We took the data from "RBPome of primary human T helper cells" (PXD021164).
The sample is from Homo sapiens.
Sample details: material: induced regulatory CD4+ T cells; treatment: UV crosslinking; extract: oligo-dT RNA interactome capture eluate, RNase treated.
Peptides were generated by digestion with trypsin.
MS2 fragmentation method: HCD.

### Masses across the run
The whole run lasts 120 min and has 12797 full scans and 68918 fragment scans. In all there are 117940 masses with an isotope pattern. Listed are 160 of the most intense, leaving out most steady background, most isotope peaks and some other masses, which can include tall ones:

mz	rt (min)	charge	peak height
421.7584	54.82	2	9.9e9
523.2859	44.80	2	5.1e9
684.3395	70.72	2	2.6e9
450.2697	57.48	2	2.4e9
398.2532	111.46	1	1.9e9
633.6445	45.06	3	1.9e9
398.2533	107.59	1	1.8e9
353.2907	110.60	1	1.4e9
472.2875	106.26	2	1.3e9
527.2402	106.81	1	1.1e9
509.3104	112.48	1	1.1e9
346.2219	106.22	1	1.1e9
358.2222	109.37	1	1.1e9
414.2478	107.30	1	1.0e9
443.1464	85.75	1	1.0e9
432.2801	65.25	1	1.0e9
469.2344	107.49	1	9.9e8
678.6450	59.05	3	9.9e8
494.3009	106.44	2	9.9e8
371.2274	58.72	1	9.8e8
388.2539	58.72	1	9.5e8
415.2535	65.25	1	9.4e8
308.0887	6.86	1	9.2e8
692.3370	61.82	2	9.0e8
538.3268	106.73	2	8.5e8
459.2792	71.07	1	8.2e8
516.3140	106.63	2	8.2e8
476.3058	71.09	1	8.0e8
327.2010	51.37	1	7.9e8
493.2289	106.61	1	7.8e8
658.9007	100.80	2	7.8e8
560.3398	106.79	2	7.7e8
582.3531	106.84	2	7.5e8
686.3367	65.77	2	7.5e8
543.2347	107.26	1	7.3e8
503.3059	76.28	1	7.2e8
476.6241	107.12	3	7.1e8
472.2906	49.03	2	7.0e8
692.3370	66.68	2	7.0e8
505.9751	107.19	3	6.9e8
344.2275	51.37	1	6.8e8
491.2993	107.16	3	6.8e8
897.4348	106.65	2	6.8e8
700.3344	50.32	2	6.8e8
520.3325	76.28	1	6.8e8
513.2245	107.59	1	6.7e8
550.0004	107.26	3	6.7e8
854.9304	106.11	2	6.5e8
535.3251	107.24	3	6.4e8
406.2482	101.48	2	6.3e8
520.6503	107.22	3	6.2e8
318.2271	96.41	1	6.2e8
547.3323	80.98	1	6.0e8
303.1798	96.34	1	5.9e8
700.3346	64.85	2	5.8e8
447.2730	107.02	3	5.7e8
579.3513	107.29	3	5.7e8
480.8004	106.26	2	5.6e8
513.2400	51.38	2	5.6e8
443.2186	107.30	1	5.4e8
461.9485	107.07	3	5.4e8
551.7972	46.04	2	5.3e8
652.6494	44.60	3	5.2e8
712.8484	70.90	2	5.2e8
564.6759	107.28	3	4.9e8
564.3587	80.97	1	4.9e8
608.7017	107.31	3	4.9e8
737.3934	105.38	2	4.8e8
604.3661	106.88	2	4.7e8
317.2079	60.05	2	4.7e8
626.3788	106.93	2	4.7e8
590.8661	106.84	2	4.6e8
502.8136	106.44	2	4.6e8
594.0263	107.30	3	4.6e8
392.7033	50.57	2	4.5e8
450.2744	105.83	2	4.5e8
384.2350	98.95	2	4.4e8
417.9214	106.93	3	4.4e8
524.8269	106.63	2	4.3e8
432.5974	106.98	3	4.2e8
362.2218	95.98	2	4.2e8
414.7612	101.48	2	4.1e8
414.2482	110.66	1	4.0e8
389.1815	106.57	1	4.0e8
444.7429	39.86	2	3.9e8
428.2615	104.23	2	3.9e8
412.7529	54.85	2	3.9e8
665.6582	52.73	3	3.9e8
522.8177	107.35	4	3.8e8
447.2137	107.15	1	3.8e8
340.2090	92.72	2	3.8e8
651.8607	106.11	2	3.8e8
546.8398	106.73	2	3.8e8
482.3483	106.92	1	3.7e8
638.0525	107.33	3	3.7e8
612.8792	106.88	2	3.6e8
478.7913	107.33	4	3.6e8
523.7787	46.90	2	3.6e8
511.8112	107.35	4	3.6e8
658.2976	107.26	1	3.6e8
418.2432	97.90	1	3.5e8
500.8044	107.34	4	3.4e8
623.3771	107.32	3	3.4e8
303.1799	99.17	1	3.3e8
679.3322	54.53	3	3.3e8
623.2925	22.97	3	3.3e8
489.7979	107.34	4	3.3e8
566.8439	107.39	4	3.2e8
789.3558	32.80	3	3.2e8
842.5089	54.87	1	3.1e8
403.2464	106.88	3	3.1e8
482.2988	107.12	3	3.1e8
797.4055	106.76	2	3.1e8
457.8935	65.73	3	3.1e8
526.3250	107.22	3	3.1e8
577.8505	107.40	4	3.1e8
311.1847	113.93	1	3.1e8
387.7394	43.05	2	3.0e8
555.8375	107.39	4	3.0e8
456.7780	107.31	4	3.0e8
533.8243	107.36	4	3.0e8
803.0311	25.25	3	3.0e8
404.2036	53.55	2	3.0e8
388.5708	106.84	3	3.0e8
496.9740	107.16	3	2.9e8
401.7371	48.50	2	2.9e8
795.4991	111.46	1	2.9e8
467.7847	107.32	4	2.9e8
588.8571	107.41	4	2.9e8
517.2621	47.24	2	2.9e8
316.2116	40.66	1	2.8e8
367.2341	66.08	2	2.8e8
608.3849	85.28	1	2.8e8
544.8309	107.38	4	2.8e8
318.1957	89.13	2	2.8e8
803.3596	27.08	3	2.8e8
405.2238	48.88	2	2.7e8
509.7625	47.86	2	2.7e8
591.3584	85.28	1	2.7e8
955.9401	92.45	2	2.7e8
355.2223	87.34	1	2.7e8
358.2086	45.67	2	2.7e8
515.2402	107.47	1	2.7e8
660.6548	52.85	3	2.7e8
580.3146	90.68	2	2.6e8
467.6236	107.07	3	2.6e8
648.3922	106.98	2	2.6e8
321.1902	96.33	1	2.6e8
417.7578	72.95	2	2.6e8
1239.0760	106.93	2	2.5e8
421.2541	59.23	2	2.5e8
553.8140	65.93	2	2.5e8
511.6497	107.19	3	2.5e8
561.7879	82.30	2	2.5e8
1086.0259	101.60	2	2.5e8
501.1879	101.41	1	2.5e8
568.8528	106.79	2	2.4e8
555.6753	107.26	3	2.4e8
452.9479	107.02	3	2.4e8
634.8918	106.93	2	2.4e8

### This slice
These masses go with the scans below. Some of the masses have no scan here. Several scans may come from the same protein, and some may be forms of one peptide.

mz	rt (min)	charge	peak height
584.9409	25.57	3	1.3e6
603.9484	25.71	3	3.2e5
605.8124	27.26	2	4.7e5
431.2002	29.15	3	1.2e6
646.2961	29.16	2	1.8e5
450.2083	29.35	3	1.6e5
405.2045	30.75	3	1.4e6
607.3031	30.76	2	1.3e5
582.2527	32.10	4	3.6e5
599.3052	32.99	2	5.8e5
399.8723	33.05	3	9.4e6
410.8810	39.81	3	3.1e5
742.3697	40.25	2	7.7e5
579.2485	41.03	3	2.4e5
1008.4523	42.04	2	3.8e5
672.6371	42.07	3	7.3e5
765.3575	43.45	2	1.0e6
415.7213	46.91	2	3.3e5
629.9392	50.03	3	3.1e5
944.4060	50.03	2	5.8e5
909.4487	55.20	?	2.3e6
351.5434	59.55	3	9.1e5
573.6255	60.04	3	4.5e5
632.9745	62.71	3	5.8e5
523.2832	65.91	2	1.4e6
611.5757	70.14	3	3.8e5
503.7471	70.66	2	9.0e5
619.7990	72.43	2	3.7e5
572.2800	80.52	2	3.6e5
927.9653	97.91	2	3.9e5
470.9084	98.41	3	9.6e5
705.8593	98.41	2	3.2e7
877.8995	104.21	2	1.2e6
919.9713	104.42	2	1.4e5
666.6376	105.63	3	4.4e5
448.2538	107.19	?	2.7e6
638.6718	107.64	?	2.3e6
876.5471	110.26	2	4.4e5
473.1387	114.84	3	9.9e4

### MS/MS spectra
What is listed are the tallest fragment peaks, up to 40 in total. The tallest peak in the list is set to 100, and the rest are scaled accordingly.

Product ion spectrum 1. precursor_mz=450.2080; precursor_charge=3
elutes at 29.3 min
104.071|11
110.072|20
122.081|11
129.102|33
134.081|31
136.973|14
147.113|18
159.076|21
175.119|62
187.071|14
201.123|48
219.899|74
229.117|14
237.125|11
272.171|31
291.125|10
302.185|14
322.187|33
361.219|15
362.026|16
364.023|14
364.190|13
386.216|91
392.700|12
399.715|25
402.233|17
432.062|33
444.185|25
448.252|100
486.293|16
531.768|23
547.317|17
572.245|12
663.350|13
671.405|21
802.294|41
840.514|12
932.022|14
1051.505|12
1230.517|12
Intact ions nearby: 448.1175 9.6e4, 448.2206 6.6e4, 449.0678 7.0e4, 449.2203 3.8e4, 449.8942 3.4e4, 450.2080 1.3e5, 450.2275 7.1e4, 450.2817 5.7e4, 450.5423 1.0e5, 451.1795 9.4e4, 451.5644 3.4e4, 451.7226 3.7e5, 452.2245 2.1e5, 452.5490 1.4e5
Interpreted peaks:
  175.119 y1+
  361.219 y3+
  448.252 y4+
  547.317 y5+
  444.185 b3+
  572.245 b4+
  802.294 b6+
What it could be:
1. (+57.02)-RDDQDDVSSVR: 0.55
2. RDD(+57.02)QDDVSSVR: 0.10
3. RD(+57.02)DQDDVSSVR: 0.10
4. other: 0.25
These differ only in where the modification sits.
Protein: La-related protein 1B (LARP1B, Q659C4), if the peptide is right

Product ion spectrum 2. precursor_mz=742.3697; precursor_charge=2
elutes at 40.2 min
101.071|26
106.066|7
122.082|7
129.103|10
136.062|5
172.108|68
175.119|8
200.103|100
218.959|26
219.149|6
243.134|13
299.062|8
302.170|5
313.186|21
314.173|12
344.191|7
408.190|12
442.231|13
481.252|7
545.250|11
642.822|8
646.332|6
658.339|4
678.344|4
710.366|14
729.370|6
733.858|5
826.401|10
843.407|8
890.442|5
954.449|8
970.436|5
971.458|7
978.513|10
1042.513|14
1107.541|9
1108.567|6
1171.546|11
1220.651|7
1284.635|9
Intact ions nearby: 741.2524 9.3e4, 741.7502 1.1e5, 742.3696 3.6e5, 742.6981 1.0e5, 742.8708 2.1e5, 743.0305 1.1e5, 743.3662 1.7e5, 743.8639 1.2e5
Interpreted peaks:
  408.190 y3+
  545.250 y4+
  658.339 y5+
  729.370 y6+
  843.407 y7+
  971.458 y8+
  1042.513 y9+
  1171.546 y10+
  1284.635 y11+
  642.822 y11++
  678.344 y12++
  200.103 b2+
  313.186 b3+
  442.231 b4+
  826.401 b8+
  129.103 y1-H2O+
  344.191 y3-CH4SO+
  481.252 y4-CH4SO+
  954.449 y8-NH3+
  978.513 y9-CH4SO+
  101.071 a1+
  172.108 a2+
  710.366 parent-CH4SO++
  733.858 parent-NH3++
  243.134 int(LE)
  314.173 int(ALE)
What it could be:
1. (+57.02)-AALEAQNALHNM(+15.99)K: 0.85
2. other: 0.15
Protein: CUGBP Elav-like family member 1 (CELF1, Q92879)

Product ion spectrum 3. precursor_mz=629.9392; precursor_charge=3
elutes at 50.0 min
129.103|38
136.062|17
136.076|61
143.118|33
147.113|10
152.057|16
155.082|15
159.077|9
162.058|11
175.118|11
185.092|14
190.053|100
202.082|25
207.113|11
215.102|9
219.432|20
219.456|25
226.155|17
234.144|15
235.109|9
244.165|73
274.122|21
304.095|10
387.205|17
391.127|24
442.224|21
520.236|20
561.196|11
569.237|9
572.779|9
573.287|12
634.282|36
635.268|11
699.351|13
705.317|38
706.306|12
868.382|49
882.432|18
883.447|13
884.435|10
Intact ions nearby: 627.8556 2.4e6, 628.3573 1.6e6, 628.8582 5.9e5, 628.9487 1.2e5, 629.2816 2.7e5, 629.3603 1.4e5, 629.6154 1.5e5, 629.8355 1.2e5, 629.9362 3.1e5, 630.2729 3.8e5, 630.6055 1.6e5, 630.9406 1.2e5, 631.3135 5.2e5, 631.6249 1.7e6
Interpreted peaks:
  147.113 y1+
  234.144 y2+
  520.236 y5+
  634.282 y6+
  705.317 y7+
  868.382 y8+
  190.053 b1+
  304.095 b2+
  391.127 b3+
  129.103 y1-H2O+
  561.196 b5-H2O+
  162.058 a1+
  159.077 int(TG)
  185.092 int(PS)
  202.082 int(NS)
  207.113 int(YA-CO)
  235.109 int(YA)
  136.076 imm(Y)
What it could be:
1. (+42.01)-M(+15.99)NSSTPSTGVYANGNDSK: 0.99
Protein: Isoform 2 of Polypyrimidine tract-binding protein 3 (PTBP3, O95758-2) (or a close relative)

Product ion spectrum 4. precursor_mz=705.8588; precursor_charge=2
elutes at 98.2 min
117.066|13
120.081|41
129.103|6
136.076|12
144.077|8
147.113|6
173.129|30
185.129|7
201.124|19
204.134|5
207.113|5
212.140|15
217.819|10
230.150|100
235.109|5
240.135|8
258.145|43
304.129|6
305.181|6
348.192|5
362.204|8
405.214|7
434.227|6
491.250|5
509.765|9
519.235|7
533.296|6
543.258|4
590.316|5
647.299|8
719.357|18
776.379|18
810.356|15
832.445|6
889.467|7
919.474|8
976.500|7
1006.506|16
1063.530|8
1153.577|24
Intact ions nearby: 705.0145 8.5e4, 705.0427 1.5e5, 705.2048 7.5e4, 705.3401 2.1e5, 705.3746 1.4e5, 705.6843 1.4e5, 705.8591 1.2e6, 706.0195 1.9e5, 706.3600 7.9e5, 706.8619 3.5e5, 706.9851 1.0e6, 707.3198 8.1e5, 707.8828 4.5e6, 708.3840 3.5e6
Interpreted peaks:
  147.113 y1+
  533.296 y5+
  976.500 y9+
  1063.530 y10+
  201.124 b2+
  348.192 b3+
  129.103 y1-H2O+
  258.145 y2-H2O+
  173.129 a2+
  120.081 imm(F)
What it could be:
1. TVFSDSQLSGLEK: 0.85
2. other: 0.15
Protein: Brain-specific homeobox protein homolog (BSX, Q3C1V8)

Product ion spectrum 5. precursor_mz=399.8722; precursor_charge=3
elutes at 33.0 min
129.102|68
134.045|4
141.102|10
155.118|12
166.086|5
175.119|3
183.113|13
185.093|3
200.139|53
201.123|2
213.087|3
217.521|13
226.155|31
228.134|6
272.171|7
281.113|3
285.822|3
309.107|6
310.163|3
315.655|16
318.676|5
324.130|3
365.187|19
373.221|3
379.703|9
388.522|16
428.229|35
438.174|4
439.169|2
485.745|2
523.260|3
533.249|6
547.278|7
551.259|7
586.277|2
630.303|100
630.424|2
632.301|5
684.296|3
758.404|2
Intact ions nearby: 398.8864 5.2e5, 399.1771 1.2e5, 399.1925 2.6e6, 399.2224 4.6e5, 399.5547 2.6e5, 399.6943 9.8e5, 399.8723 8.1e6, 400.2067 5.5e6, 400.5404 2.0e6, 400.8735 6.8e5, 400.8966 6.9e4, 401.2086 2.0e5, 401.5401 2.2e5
Interpreted peaks:
  175.119 y1+
  272.171 y2+
  373.221 y3+
  533.249 y4+
  630.303 y5+
  315.655 y5++
  758.404 y6+
  379.703 y6++
  428.229 y7++
  285.822 y7+++
  485.745 y8++
  228.134 b2+
  200.139 a2+
  185.093 int(DP-CO)
  213.087 int(DP)
  226.155 int(PK)
What it could be:
1. NIDPKPC(+57.02)TPR: 0.99
Protein: DAZ-associated protein 1 (DAZAP1, Q96EP5)

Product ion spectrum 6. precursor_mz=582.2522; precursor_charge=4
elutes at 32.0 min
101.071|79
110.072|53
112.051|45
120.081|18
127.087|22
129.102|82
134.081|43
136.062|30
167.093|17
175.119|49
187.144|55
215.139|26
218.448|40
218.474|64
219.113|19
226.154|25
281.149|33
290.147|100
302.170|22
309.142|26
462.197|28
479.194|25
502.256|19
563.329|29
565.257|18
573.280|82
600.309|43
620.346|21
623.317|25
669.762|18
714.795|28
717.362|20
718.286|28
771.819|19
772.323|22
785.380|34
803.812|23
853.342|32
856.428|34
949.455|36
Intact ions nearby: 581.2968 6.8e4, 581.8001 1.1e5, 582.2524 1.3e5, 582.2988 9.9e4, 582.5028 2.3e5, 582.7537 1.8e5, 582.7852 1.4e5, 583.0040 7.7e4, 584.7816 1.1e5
Interpreted peaks:
  175.119 y1+
  290.147 y2+
  462.197 y4+
  853.342 y8+
  669.762 y13++
  718.286 y14++
  479.194 y14+++
  803.812 y17++
  623.317 b6+
  771.819 y17-CH4SO++
  101.071 a1+
  110.072 imm(H)
  772.323 y17-CH4SO++ isotope
What it could be:
1. (+57.02)-APKPDGPGGGPGGSHM(+15.99)GGNYGDDR: 0.30
2. other: 0.70
Protein: RNA-binding protein FUS (FUS, P35637), if the peptide is right

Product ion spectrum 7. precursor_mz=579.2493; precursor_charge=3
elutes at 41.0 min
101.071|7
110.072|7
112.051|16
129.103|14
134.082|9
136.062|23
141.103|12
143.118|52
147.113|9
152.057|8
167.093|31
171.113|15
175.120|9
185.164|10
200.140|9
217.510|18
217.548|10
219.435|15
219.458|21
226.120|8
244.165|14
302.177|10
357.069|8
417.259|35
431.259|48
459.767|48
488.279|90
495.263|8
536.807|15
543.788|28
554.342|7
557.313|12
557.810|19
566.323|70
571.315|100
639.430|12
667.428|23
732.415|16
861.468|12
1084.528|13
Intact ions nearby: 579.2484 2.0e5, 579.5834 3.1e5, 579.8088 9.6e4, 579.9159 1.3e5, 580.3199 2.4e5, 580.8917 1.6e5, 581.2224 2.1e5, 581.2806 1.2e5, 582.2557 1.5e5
Interpreted peaks: -
What it could be: unidentified

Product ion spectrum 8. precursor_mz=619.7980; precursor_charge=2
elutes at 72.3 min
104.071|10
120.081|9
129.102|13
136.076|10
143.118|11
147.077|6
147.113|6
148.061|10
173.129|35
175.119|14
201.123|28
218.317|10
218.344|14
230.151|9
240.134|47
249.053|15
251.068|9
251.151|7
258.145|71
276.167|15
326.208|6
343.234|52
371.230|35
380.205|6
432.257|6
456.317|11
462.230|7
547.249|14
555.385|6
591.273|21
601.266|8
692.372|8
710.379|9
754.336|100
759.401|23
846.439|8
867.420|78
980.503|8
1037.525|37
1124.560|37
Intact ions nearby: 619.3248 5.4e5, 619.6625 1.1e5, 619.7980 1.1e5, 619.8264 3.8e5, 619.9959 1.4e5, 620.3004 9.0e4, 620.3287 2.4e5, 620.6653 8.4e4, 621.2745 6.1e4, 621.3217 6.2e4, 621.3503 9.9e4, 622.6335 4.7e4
Interpreted peaks:
  175.119 y1+
  276.167 y2+
  462.230 y4+
  258.145 b2+
  240.134 b2-H2O+
  230.151 a2+
What it could be:
1. KEKEM(+15.99)NGETR with an M+1 precursor: 0.70
2. other: 0.30
Protein: Nucleolar RNA helicase 2 (DDX21, Q9NR30), if the peptide is right

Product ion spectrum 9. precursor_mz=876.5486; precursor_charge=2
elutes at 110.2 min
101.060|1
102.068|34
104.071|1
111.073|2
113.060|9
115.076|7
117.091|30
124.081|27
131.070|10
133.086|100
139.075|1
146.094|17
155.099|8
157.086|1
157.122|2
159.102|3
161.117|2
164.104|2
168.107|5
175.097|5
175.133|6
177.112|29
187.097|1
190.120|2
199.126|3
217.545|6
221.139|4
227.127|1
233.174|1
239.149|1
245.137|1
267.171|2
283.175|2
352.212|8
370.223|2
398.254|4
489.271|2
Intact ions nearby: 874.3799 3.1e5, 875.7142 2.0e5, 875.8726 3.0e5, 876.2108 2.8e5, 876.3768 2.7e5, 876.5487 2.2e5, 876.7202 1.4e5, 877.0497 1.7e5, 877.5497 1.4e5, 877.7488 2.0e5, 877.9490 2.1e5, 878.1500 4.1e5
Interpreted peaks: -
What it could be: no peptide assigned

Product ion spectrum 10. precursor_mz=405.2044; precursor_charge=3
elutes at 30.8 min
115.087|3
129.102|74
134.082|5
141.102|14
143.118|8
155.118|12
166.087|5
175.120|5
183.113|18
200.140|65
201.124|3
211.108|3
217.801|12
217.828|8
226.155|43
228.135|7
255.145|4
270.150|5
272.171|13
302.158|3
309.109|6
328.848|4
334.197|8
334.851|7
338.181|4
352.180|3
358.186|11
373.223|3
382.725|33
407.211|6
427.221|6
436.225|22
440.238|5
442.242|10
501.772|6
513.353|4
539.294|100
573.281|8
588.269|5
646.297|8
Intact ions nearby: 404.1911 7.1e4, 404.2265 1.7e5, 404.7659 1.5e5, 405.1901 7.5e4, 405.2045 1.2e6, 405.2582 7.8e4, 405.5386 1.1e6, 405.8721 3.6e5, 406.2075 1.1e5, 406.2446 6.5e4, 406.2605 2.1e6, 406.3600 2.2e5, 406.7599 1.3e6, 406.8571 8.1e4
Compared with scan 5, the neutral mass is about 16.00 Da heavier. Recurring here: scan 5's b2+, y1+, y2+ and y3+. Moved by the same mass, divided by the ion's charge: scan 5's y5+ to 646.297, y7++ to 436.225.
Interpreted peaks:
  175.120 y1+
  272.171 y2+
  373.223 y3+
  646.297 y5+
  436.225 y7++
  228.135 b2+
  255.145 y2-NH3+
  427.221 y7-H2O++
  211.108 b2-NH3+
  200.140 a2+
What it could be:
1. NIDPKP(+15.99)C(+57.02)TPR: 0.85
2. other: 0.15
Protein: DAZ-associated protein 1 (DAZAP1, Q96EP5)

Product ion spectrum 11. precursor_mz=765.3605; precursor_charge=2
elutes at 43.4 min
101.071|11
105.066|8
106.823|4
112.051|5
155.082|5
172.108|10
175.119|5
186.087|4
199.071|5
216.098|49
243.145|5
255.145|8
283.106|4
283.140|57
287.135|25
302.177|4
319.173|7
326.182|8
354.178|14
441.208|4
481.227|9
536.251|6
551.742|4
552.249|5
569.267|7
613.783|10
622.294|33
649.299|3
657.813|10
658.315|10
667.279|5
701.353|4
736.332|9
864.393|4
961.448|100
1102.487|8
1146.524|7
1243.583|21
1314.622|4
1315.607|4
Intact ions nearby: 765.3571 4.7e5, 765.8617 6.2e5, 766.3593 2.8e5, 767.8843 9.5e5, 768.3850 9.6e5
Interpreted peaks:
  175.119 y1+
  319.173 y3+
  649.299 y5+
  736.332 y6+
  864.393 y8+
  961.448 y9+
  481.227 y9++
  1146.524 y11+
  1243.583 y12+
  622.294 y12++
  1314.622 y13+
  657.813 y13++
  216.098 b2+
  287.135 b3+
  441.208 b5+
  569.267 b6+
  536.251 y10-H2O++
  613.783 y12-NH3++
  199.071 b2-NH3+
  155.082 int(PG)
  186.087 int(GQ)
  283.140 int(PGQ)
  354.178 int(QAPG)
  101.071 imm(Q)
  658.315 y13++ isotope
What it could be:
1. SQAPGQPGASQW(+15.99)GSR: 0.75
2. other: 0.25
Protein: DAZ-associated protein 1 (DAZAP1, Q96EP5), if the peptide is right

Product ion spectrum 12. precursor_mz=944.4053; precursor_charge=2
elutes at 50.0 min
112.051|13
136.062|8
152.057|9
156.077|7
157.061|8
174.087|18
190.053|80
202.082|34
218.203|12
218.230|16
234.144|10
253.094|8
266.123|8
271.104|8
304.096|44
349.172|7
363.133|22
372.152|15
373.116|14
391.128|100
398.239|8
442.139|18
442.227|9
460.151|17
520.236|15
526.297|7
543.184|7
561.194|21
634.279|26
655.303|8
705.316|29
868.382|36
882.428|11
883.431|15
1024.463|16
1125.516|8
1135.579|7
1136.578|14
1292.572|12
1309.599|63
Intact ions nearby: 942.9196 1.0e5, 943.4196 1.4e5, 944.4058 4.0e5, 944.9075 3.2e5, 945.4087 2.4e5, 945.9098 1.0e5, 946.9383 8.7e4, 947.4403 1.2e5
Same neutral mass as scan 3, in a different charge state and at about the same time. The peaks in common include that scan's b1+, b2+, b3+, y2+, y5+, y6+, y7+ and y8+.
Interpreted peaks:
  234.144 y2+
  349.172 y3+
  520.236 y5+
  634.279 y6+
  705.316 y7+
  868.382 y8+
  1024.463 y10+
  1125.516 y11+
  1309.599 y13+
  655.303 y13++
  190.053 b1+
  304.096 b2+
  391.128 b3+
  1292.572 y13-NH3+
  373.116 b3-H2O+
  460.151 b4-H2O+
  561.194 b5-H2O+
  363.133 a3+
  174.087 int(NS-CO)
  202.082 int(NS)
  442.227 int(PSTGV)
What it could be:
1. (+42.01)-M(+15.99)NSSTPSTGVYANGNDSK: 0.99
Protein: Isoform 2 of Polypyrimidine tract-binding protein 3 (PTBP3, O95758-2) (or a close relative)

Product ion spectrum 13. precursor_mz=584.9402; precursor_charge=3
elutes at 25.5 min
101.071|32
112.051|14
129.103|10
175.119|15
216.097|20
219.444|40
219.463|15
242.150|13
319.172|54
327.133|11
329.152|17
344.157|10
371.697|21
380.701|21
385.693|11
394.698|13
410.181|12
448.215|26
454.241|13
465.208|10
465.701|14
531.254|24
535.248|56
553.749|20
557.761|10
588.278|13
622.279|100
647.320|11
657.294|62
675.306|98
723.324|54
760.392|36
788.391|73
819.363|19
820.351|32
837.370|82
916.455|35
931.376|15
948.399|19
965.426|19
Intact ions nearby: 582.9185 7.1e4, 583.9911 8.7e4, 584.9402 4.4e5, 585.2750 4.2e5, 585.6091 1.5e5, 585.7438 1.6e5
Interpreted peaks:
  175.119 y1+
  319.172 y3+
  448.215 y4+
  535.248 y5+
  622.279 y6+
  723.324 y7+
  837.370 y8+
  965.426 y9+
  531.254 b5+
  588.278 b6+
  675.306 b7+
  788.391 b8+
  394.698 b8++
  916.455 b9+
  216.097 y4-NH3++
  819.363 y8-H2O+
  820.351 y8-NH3+
  410.181 y8-H2O++
  948.399 y9-NH3+
  657.294 b7-H2O+
  329.152 b7-H2O++
  385.693 b8-H2O++
  557.761 b11-NH3++
  760.392 a8+
  242.150 int(LQ)
  344.157 int(QNT)
  101.071 imm(Q)
What it could be:
1. GRTTDGSLQNTSSEGSR: 0.99
Protein: Isoform 1 of Fragile X messenger ribonucleoprotein 1 (FMR1, Q06787-2)

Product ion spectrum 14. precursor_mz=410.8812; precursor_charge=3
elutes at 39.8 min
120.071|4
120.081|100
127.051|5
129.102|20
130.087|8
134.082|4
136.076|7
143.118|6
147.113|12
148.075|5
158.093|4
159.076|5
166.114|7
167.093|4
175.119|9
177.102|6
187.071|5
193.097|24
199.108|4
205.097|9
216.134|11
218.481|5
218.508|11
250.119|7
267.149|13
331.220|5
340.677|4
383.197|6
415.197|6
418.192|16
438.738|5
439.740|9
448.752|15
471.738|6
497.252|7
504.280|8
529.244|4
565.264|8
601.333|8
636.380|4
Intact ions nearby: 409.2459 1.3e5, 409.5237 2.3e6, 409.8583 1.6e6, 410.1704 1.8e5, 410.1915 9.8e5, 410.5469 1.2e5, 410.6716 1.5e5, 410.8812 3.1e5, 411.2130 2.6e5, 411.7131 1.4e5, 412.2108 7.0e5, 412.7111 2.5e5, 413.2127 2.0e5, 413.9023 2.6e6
Interpreted peaks:
  147.113 y1+
  448.752 y8++
  205.097 b2+
  129.102 y1-H2O+
  130.087 y1-NH3+
  439.740 y8-H2O++
  177.102 a2+
  120.081 imm(F)
What it could be:
1. FGEPDRVGPQK with an M+1 precursor: 0.55
2. other: 0.45
Protein: Nuclear factor of activated T-cells, cytoplasmic 2 (NFATC2, Q13469), if the peptide is right

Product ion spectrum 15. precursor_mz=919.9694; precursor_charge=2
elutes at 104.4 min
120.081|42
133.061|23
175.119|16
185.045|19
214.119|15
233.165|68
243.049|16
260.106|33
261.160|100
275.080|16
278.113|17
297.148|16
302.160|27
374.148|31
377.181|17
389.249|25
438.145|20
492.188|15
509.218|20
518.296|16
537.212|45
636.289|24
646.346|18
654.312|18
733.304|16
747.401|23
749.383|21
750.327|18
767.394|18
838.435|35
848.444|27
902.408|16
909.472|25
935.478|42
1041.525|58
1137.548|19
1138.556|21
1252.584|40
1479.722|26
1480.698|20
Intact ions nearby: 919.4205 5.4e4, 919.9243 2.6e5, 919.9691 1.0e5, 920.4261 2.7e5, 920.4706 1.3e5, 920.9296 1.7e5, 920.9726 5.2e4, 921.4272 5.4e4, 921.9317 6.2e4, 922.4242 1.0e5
Interpreted peaks:
  175.119 y1+
  389.249 y3+
  518.296 y4+
  646.346 y5+
  747.401 y6+
  848.444 y7+
  935.478 y8+
  1137.548 y9+
  1252.584 y10+
  1479.722 y13+
  261.160 b2+
  233.165 a2+
  214.119 int(VGG)
  120.081 imm(F)
  1138.556 y9+ isotope
What it could be:
1. LFVGGLDW(+15.99)STTQETLR: 0.90
Protein: DAZ-associated protein 1 (DAZAP1, Q96EP5)

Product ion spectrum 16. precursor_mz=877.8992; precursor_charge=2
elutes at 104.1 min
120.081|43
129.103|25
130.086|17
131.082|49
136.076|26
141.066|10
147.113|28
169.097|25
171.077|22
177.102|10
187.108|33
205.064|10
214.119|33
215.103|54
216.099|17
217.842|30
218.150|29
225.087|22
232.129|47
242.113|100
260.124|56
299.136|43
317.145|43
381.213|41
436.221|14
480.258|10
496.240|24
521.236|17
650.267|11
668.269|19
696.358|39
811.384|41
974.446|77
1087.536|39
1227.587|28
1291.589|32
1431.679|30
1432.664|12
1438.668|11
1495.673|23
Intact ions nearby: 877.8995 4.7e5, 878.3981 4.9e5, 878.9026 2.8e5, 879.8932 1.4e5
Interpreted peaks:
  147.113 y1+
  218.150 y2+
  381.213 y3+
  496.240 y4+
  696.358 y6+
  811.384 y7+
  974.446 y8+
  1087.536 y9+
  1291.589 y11+
  1438.668 y12+
  1495.673 y13+
  260.124 b2+
  317.145 b3+
  521.236 b5+
  668.269 b6+
  129.103 y1-H2O+
  130.086 y1-NH3+
  1227.587 y11-CH4SO+
  1431.679 y13-CH4SO+
  242.113 b2-H2O+
  299.136 b3-H2O+
  650.267 b6-H2O+
  131.082 a1+
  232.129 a2+
  205.064 int(GM(+15.99))
  120.081 imm(F)
  136.076 imm(Y)
What it could be:
1. (+57.02)-TTGFGM(+15.99)IYDSLDYAK: 0.75
2. other: 0.25
Protein: Small ribosomal subunit protein eS24 (RPS24, P62847), if the peptide is right

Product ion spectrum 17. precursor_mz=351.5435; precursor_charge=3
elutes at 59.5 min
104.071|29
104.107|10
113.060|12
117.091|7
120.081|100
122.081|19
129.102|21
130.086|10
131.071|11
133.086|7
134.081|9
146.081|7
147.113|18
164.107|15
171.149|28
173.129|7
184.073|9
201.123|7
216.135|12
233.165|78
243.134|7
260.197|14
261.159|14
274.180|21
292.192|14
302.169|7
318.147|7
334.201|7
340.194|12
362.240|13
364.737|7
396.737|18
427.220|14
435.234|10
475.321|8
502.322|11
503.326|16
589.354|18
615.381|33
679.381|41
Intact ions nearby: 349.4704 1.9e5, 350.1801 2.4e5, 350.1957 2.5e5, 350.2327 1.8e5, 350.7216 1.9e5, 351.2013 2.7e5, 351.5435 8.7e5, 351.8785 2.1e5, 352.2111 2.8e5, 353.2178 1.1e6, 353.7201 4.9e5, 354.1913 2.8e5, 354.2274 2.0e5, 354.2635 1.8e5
Interpreted peaks:
  147.113 y1+
  362.240 y3+
  475.321 y4+
  679.381 y6+
  340.194 y6++
  396.737 y7++
  261.159 b2+
  129.102 y1-H2O+
  130.086 y1-NH3+
  615.381 y6-CH4SO+
  364.737 y7-CH4SO++
  233.165 a2+
  173.129 int(IS-CO)
  201.123 int(IS)
  216.135 int(SK)
  318.147 int(IGM(+15.99))
  120.081 imm(F)
What it could be:
1. LFIGM(+15.99)ISKK: 0.99
Protein: CUGBP Elav-like family member 1 (CELF1, Q92879)

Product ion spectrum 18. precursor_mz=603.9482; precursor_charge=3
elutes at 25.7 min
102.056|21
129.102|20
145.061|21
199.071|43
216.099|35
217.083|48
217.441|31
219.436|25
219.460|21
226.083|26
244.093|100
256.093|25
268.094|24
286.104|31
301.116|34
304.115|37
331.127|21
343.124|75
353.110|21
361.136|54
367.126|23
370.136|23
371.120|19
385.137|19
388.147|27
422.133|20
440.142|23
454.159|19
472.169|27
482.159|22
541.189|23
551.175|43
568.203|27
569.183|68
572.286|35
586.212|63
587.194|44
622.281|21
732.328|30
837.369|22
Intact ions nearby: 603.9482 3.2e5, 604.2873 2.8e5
Interpreted peaks:
  622.281 y6+
  837.369 y8+
  732.328 b7+
  216.099 y4-NH3++
  102.056 imm(E)
What it could be:
1. (+57.02)-GRTTDGSLQNTSSEGSR: 0.15
2. GRTTD(+57.02)GSLQNTSSEGSR: 0.10
3. other: 0.75
These differ only in where the modification sits.
Protein: Isoform 1 of Fragile X messenger ribonucleoprotein 1 (FMR1, Q06787-2), if the peptide is right

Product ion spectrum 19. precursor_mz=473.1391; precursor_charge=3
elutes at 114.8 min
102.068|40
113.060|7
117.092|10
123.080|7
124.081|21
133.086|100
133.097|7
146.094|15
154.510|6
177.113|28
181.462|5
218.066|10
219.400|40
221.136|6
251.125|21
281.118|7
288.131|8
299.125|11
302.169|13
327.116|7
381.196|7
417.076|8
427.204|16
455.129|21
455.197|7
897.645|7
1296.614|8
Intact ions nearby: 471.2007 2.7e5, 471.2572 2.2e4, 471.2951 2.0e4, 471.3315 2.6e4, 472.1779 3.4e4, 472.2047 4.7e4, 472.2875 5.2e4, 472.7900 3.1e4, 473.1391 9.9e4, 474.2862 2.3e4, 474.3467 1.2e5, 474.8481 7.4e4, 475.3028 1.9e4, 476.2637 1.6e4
Interpreted peaks: -
What it could be: none found

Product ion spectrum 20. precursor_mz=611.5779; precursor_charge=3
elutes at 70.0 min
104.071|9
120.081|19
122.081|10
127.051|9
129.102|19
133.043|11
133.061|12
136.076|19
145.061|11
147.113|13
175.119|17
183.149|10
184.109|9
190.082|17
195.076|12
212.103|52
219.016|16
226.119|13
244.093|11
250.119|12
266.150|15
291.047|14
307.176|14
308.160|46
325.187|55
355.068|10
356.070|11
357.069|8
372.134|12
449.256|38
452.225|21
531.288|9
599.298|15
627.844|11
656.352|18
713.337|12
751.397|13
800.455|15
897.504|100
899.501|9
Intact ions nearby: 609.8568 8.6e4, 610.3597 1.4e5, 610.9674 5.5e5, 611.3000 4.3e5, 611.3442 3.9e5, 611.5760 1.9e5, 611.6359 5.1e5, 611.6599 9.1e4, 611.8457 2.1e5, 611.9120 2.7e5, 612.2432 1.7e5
Interpreted peaks:
  175.119 y1+
  452.225 y3+
  599.298 y4+
  713.337 y5+
  372.134 b3+
  133.043 a1+
  120.081 imm(F)
What it could be:
1. C(+57.02)PNPTC(+57.02)ENM(+15.99)NFSW(+3.99)R: 0.40
2. other: 0.60
Protein: RNA-binding protein FUS (FUS, P35637), if the peptide is right

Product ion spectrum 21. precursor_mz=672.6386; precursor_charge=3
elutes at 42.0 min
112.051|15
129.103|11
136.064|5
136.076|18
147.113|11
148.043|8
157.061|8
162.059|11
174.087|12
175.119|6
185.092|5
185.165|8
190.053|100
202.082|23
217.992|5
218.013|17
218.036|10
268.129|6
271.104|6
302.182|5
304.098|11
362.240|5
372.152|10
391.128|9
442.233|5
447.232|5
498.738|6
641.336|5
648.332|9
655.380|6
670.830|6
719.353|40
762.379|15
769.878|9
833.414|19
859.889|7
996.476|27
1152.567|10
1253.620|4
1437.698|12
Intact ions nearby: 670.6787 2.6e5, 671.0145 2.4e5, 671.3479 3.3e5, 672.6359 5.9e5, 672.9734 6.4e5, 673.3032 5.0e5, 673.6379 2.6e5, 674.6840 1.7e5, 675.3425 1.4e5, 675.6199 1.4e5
Relative to scan 12, the neutral mass is about 128.10 Da heavier. Recurring here: scan 12's b1+, b2+ and b3+. Moved by the same mass: that scan's y2+ to 362.240 (y3+ here), y5+ to 648.332 (y6+ here), y6+ to 762.379 (y7+ here), y7+ to 833.414 (y8+ here), y8+ to 996.476 (y9+ here).
Interpreted peaks:
  147.113 y1+
  362.240 y3+
  648.332 y6+
  762.379 y7+
  833.414 y8+
  996.476 y9+
  498.738 y9++
  1152.567 y11+
  1253.620 y12+
  670.830 y13++
  1437.698 y14+
  719.353 y14++
  769.878 y15++
  190.053 b1+
  304.098 b2+
  391.128 b3+
  129.103 y1-H2O+
  162.059 a1+
  174.087 int(NS-CO)
  185.092 int(PS)
  202.082 int(NS)
  442.233 int(PSTGV)
  136.076 imm(Y)
What it could be:
1. (+42.01)-M(+15.99)NSSTPSTGVYANGNDSKK: 0.99
Protein: Isoform 2 of Polypyrimidine tract-binding protein 3 (PTBP3, O95758-2) (or a close relative)

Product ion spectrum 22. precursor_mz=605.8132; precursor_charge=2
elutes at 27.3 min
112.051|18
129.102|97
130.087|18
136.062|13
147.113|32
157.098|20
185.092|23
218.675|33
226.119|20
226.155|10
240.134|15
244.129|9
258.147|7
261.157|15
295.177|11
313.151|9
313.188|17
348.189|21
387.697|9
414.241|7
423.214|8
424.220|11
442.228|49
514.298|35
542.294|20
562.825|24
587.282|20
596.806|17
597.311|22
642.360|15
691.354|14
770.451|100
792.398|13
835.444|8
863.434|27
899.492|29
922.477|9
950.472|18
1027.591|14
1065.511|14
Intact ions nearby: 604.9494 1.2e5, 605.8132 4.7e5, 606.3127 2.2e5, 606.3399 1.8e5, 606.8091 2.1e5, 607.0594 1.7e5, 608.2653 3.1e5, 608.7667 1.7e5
Interpreted peaks:
  147.113 y1+
  261.157 y2+
  348.189 y3+
  414.241 b3+
  691.354 b5+
  792.398 b6+
  863.434 b7+
  950.472 b8+
  129.102 y1-H2O+
  130.087 y1-NH3+
  244.129 y2-NH3+
  387.697 b6-H2O++
  423.214 b7-H2O++
  835.444 a7+
  922.477 a8+
  596.806 parent-H2O++
  597.311 parent-H2O++ isotope
What it could be:
1. (+57.02)-RLSYNTASNK: 0.65
2. other: 0.35
Protein: Large ribosomal subunit protein eL34 (RPL34, P49207), if the peptide is right

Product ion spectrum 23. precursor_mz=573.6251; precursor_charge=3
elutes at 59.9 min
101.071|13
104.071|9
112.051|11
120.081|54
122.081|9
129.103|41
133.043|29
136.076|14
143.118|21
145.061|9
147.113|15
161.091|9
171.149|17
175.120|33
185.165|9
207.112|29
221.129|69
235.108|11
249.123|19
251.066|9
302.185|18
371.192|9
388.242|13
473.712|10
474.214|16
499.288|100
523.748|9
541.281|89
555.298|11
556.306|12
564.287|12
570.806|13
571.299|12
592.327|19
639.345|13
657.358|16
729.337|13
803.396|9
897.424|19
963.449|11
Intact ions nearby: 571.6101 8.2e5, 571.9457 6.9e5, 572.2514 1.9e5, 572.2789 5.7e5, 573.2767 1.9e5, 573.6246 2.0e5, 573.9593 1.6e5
Interpreted peaks:
  147.113 y1+
  499.288 y5+
  729.337 y7+
  963.449 y9+
  556.306 b5+
  657.358 b6+
  129.103 y1-H2O+
  473.712 y9-NH3++
  639.345 b6-H2O+
  143.118 a1+
  120.081 imm(F)
What it could be:
1. (+57.02)-LKGEATVSFDDPPSAK: 0.20
2. LKGE(+57.02)ATVSFDDPPSAK: 0.15
3. other: 0.65
These differ only in where the modification sits.
Protein: RNA-binding protein FUS (FUS, P35637), if the peptide is right

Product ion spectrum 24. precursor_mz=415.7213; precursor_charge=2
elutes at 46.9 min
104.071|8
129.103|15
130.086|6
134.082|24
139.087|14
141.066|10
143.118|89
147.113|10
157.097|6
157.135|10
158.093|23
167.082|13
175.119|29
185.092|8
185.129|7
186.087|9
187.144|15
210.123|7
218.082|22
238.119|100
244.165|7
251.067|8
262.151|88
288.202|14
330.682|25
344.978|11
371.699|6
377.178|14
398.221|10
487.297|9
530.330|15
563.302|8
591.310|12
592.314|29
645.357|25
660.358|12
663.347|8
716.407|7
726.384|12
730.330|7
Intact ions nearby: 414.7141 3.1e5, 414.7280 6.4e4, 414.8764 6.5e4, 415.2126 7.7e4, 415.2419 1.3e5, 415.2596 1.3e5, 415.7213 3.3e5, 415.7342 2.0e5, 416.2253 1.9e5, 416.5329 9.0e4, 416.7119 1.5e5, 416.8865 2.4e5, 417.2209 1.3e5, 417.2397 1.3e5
Interpreted peaks:
  175.119 y1+
  288.202 y2+
  530.330 y4+
  645.357 y5+
  186.087 b2+
  158.093 a2+
What it could be:
1. NADIELR: 0.98
Protein: Nuclear factor of activated T-cells, cytoplasmic 2 (NFATC2, Q13469)

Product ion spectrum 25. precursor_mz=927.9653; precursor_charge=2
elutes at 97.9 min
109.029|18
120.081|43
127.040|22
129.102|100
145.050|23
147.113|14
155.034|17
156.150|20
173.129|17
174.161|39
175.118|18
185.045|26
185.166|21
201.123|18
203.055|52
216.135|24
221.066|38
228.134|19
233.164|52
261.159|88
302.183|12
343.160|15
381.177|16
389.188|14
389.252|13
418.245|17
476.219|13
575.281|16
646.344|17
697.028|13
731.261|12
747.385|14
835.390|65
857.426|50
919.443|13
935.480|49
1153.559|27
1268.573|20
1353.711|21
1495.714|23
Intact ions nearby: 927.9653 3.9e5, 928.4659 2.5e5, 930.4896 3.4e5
Against scan 15, this peptide measures about 15.99 Da heavier. Shared peaks include that scan's b2+, y1+, y3+, y5+, y6+ and y8+. Shifted by that mass: that scan's y9+ to 1153.559, y10+ to 1268.573, y13+ to 1495.714.
Interpreted peaks:
  175.118 y1+
  389.252 y3+
  646.344 y5+
  747.385 y6+
  935.480 y8+
  1153.559 y9+
  1268.573 y10+
  1495.714 y13+
  261.159 b2+
  233.164 a2+
  919.443 parent-NH3++
  228.134 int(GGL)
  343.160 int(GGLD)
  120.081 imm(F)
What it could be:
1. LFVGGLDW(+31.99)STTQETLR: 0.90
Protein: DAZ-associated protein 1 (DAZAP1, Q96EP5)

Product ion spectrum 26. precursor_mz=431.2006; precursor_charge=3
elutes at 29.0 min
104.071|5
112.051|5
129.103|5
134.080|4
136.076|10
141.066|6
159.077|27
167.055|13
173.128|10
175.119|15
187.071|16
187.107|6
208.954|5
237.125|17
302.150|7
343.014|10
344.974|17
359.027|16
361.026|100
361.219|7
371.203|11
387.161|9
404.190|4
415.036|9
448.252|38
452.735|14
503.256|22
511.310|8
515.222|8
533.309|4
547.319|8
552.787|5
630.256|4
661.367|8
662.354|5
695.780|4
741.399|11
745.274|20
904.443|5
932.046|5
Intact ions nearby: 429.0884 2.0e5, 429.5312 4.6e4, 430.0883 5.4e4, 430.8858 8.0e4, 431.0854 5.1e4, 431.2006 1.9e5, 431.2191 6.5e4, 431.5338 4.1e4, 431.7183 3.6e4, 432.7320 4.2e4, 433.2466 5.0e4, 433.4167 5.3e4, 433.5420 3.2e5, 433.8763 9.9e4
Interpreted peaks:
  175.119 y1+
  361.219 y3+
  448.252 y4+
  547.319 y5+
  662.354 y6+
  387.161 b3+
  515.222 b4+
  630.256 b5+
  745.274 b6+
What it could be:
1. RDDQDDVSSVR: 0.99
Protein: La-related protein 1B (LARP1B, Q659C4)

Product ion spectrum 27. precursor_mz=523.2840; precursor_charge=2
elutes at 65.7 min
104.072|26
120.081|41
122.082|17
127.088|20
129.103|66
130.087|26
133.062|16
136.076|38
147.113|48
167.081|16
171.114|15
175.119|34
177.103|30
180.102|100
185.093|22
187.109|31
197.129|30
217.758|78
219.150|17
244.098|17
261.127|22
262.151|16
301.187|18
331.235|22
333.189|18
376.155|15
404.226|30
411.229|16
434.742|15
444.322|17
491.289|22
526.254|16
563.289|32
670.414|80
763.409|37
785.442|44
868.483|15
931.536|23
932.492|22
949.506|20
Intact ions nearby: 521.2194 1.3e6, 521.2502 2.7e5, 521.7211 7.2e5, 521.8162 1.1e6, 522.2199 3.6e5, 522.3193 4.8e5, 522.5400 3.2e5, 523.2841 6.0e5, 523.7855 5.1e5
Interpreted peaks:
  147.113 y1+
  331.235 y3+
  444.322 y4+
  670.414 y6+
  785.442 y7+
  261.127 b2+
  376.155 b3+
  129.103 y1-H2O+
  130.087 y1-NH3+
  868.483 y8-CH4SO+
  197.129 b2-CH4SO+
  491.289 parent-CH4SO++
What it could be:
1. IM(+15.99)DPEIALK: 0.99
Protein: Cleavage stimulation factor subunit 2 tau variant (CSTF2T, Q9H0L4)

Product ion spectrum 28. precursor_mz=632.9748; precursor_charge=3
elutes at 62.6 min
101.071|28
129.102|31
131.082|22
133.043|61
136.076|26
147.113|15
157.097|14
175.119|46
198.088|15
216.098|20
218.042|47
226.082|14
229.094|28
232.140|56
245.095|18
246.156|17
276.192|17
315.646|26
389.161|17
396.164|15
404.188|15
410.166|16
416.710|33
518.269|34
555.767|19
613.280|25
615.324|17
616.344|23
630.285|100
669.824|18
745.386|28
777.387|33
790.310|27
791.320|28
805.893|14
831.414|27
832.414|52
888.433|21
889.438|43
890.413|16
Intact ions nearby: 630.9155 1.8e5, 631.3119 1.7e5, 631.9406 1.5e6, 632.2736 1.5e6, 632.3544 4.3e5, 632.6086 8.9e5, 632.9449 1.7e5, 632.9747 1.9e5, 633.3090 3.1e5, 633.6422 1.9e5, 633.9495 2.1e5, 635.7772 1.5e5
Interpreted peaks:
  147.113 y1+
  777.387 y13++
  216.098 b2+
  129.102 y1-H2O+
  745.386 y13-CH4SO++
  832.414 y14-H2O++
  198.088 b2-H2O+
  131.082 a1+
  101.071 imm(Q)
  136.076 imm(Y)
What it could be:
1. (+57.02)-TGQPM(+15.99)INLYTDRETGK: 0.35
2. other: 0.65
Protein: RNA-binding protein FUS (FUS, P35637), if the peptide is right

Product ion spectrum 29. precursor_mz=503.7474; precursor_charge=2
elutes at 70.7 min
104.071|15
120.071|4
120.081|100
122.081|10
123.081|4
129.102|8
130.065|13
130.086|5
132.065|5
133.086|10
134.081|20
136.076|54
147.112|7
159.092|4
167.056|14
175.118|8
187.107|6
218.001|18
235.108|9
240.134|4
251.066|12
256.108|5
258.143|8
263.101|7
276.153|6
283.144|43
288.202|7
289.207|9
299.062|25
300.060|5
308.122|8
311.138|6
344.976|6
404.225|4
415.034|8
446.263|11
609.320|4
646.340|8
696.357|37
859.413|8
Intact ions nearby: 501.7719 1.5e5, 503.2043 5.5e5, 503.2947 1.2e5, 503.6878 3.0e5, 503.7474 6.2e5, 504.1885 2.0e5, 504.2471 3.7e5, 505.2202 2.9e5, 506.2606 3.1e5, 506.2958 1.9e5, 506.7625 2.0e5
Interpreted peaks:
  147.112 y1+
  276.153 y2+
  446.263 y4+
  609.320 y5+
  696.357 y6+
  859.413 y7+
  311.138 b2+
  129.102 y1-H2O+
  130.086 y1-NH3+
  258.143 y2-H2O+
  283.144 a2+
  308.122 int(SYG)
  120.081 imm(F)
  136.076 imm(Y)
What it could be:
1. FYSYGLEK: 0.99
Protein: La-related protein 1B (LARP1B, Q659C4)

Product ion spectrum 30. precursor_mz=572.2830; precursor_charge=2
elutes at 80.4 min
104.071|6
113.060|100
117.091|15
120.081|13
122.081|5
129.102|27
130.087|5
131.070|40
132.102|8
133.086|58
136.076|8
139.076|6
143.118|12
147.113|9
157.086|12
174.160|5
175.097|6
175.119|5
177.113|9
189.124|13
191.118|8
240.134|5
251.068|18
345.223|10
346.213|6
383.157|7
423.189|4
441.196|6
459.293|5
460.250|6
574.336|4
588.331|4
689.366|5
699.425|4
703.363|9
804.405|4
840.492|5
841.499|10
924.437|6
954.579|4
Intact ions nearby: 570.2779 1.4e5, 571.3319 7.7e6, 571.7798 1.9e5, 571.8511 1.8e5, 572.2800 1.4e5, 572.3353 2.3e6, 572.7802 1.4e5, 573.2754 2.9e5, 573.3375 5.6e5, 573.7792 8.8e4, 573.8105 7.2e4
Interpreted peaks:
  147.113 y1+
  346.213 y3+
  459.293 y4+
  588.331 y5+
  703.363 y6+
  804.405 y7+
  441.196 b4+
  129.102 y1-H2O+
  130.087 y1-NH3+
  423.189 b4-H2O+
What it could be:
1. (-17.03)-QDLTDELAQK: 0.90
Protein: a variant or close relative of La-related protein 1B (LARP1B, Q659C4)

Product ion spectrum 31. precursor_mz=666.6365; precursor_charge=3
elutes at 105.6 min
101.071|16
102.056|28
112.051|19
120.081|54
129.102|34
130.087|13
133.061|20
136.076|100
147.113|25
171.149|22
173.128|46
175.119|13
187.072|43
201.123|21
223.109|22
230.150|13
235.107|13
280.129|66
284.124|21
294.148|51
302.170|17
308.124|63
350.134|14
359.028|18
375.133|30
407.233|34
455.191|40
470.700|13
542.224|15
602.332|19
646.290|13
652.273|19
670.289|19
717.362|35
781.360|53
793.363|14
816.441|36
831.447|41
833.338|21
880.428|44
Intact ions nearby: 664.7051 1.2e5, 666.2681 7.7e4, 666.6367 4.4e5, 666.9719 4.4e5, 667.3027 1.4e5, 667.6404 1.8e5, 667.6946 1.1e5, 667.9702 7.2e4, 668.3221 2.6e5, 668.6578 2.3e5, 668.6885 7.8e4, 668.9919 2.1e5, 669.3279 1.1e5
Interpreted peaks:
  147.113 y1+
  294.148 y2+
  407.233 y3+
  781.360 y6+
  880.428 y7+
  308.124 b2+
  455.191 b3+
  542.224 b4+
  670.289 b5+
  833.338 b6+
  129.102 y1-H2O+
  130.087 y1-NH3+
  230.150 y2-CH4SO+
  602.332 y5-CH4SO+
  717.362 y6-CH4SO+
  652.273 b5-H2O+
  280.129 a2+
  187.072 int(GE)
  235.107 int(FS)
  350.134 int(YGE)
  375.133 int(VDC(+57.02))
  101.071 imm(Q)
  102.056 imm(E)
  120.081 imm(F)
  136.076 imm(Y)
What it could be:
1. (+57.02)-SYFSQYGEVVDC(+57.02)VIM(+15.99)K: 0.75
2. other: 0.25
Protein: DAZ-associated protein 1 (DAZAP1, Q96EP5), if the peptide is right

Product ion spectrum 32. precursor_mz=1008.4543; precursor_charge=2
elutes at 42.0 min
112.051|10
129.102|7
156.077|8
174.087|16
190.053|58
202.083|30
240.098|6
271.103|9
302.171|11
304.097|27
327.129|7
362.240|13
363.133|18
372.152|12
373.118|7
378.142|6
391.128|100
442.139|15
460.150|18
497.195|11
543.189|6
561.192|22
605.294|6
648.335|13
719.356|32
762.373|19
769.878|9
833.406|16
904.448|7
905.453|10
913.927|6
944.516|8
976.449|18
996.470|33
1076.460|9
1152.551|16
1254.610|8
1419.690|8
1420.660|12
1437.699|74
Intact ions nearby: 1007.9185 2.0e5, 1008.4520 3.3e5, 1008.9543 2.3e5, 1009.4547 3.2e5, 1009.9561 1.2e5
Same neutral mass as scan 21, at another charge and at about the same time. The peaks in common include scan 21's y3+, y6+, y7+, y8+, y9+, y14+, y14++ and y15++.
Interpreted peaks:
  362.240 y3+
  648.335 y6+
  762.373 y7+
  833.406 y8+
  996.470 y9+
  1437.699 y14+
  719.356 y14++
  769.878 y15++
  913.927 y18++
  190.053 b1+
  304.097 b2+
  391.128 b3+
  129.102 y1-H2O+
  1419.690 y14-H2O+
  1420.660 y14-NH3+
  240.098 b2-CH4SO+
  327.129 b3-CH4SO+
  373.118 b3-H2O+
  460.150 b4-H2O+
  561.192 b5-H2O+
  363.133 a3+
  976.449 parent-CH4SO++
  174.087 int(NS-CO)
  202.083 int(NS)
  605.294 int(PSTGVY)
What it could be:
1. (+42.01)-M(+15.99)NSSTPSTGVYANGNDSKK: 0.99
Protein: Isoform 2 of Polypyrimidine tract-binding protein 3 (PTBP3, O95758-2) (or a close relative)

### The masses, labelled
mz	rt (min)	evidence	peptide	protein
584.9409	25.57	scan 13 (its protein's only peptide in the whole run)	GRTTDGSLQNTSSEGSR	FMR1 (rests on one peptide)
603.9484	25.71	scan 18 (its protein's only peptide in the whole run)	(+57.02)-GRTTDGSLQNTSSEGSR (only a guess)	FMR1, if the peptide is right (rests on one peptide)
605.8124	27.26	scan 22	(+57.02)-RLSYNTASNK (uncertain)	RPL34, if the peptide is right
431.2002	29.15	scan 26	RDDQDDVSSVR	LARP1B
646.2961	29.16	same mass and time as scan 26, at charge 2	RDDQDDVSSVR	LARP1B
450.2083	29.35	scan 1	(+57.02)-RDDQDDVSSVR (uncertain)	LARP1B, if the peptide is right
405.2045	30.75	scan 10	NIDPKP(+15.99)C(+57.02)TPR	DAZAP1
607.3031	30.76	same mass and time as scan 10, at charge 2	NIDPKP(+15.99)C(+57.02)TPR	DAZAP1
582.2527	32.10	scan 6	(+57.02)-APKPDGPGGGPGGSHM(+15.99)GGNYGDDR (only a guess)	FUS, if the peptide is right
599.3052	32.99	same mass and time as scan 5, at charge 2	NIDPKPC(+57.02)TPR	DAZAP1
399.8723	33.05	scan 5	NIDPKPC(+57.02)TPR	DAZAP1
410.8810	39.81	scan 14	FGEPDRVGPQK with an M+1 precursor (uncertain)	NFATC2, if the peptide is right
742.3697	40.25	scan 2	(+57.02)-AALEAQNALHNM(+15.99)K	CELF1
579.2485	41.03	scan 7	unlabelled	-
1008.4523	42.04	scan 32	(+42.01)-M(+15.99)NSSTPSTGVYANGNDSKK	PTBP3 (or a close relative)
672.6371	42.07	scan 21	(+42.01)-M(+15.99)NSSTPSTGVYANGNDSKK	PTBP3 (or a close relative)
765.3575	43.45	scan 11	SQAPGQPGASQW(+15.99)GSR (uncertain)	DAZAP1, if the peptide is right
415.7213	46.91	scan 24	NADIELR	NFATC2
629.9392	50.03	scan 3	(+42.01)-M(+15.99)NSSTPSTGVYANGNDSK	PTBP3 (or a close relative)
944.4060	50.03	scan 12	(+42.01)-M(+15.99)NSSTPSTGVYANGNDSK	PTBP3 (or a close relative)
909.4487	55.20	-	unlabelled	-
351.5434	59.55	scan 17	LFIGM(+15.99)ISKK	CELF1
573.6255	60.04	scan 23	(+57.02)-LKGEATVSFDDPPSAK (only a guess)	FUS, if the peptide is right
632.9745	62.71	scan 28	(+57.02)-TGQPM(+15.99)INLYTDRETGK (only a guess)	FUS, if the peptide is right
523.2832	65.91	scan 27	IM(+15.99)DPEIALK	CSTF2T
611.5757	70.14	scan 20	C(+57.02)PNPTC(+57.02)ENM(+15.99)NFSW(+3.99)R (only a guess)	FUS, if the peptide is right
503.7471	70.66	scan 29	FYSYGLEK	LARP1B
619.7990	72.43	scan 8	KEKEM(+15.99)NGETR with an M+1 precursor (uncertain)	DDX21, if the peptide is right
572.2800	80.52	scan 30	(-17.03)-QDLTDELAQK	a variant or close relative of LARP1B
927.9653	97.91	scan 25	LFVGGLDW(+31.99)STTQETLR	DAZAP1
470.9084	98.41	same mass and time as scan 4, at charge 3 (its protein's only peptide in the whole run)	TVFSDSQLSGLEK	BSX (rests on one peptide)
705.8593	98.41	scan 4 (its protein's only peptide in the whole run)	TVFSDSQLSGLEK	BSX (rests on one peptide)
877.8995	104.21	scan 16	(+57.02)-TTGFGM(+15.99)IYDSLDYAK (uncertain)	RPS24, if the peptide is right
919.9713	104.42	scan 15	LFVGGLDW(+15.99)STTQETLR	DAZAP1
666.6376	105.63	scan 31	(+57.02)-SYFSQYGEVVDC(+57.02)VIM(+15.99)K (uncertain)	DAZAP1, if the peptide is right
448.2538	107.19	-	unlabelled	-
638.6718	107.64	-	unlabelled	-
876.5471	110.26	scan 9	unlabelled	-
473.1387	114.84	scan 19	unlabelled	-

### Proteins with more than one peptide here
- Scans 2 and 17: 2 peptides of CUGBP Elav-like family member 1 (CELF1, Q92879). These scans cover residues 71-83 and 110-118 of its 486 residues.
- Scans 3, 12, 21 and 32: 2 peptides of Isoform 2 of Polypyrimidine tract-binding protein 3 (PTBP3, O95758-2). These scans cover residues 1-19 of its 547 residues. Each could also come from a close relative.
- Scans 5, 10, 15 and 25: 2 peptides of DAZ-associated protein 1 (DAZAP1, Q96EP5). These scans cover residues 12-27 and 79-88 of its 407 residues. Scans 11 and 31 may belong here too.
- Scans 26, 29 and 30: 3 peptides of La-related protein 1B (LARP1B, Q659C4) or of its close relatives. Scan 1 may belong here too.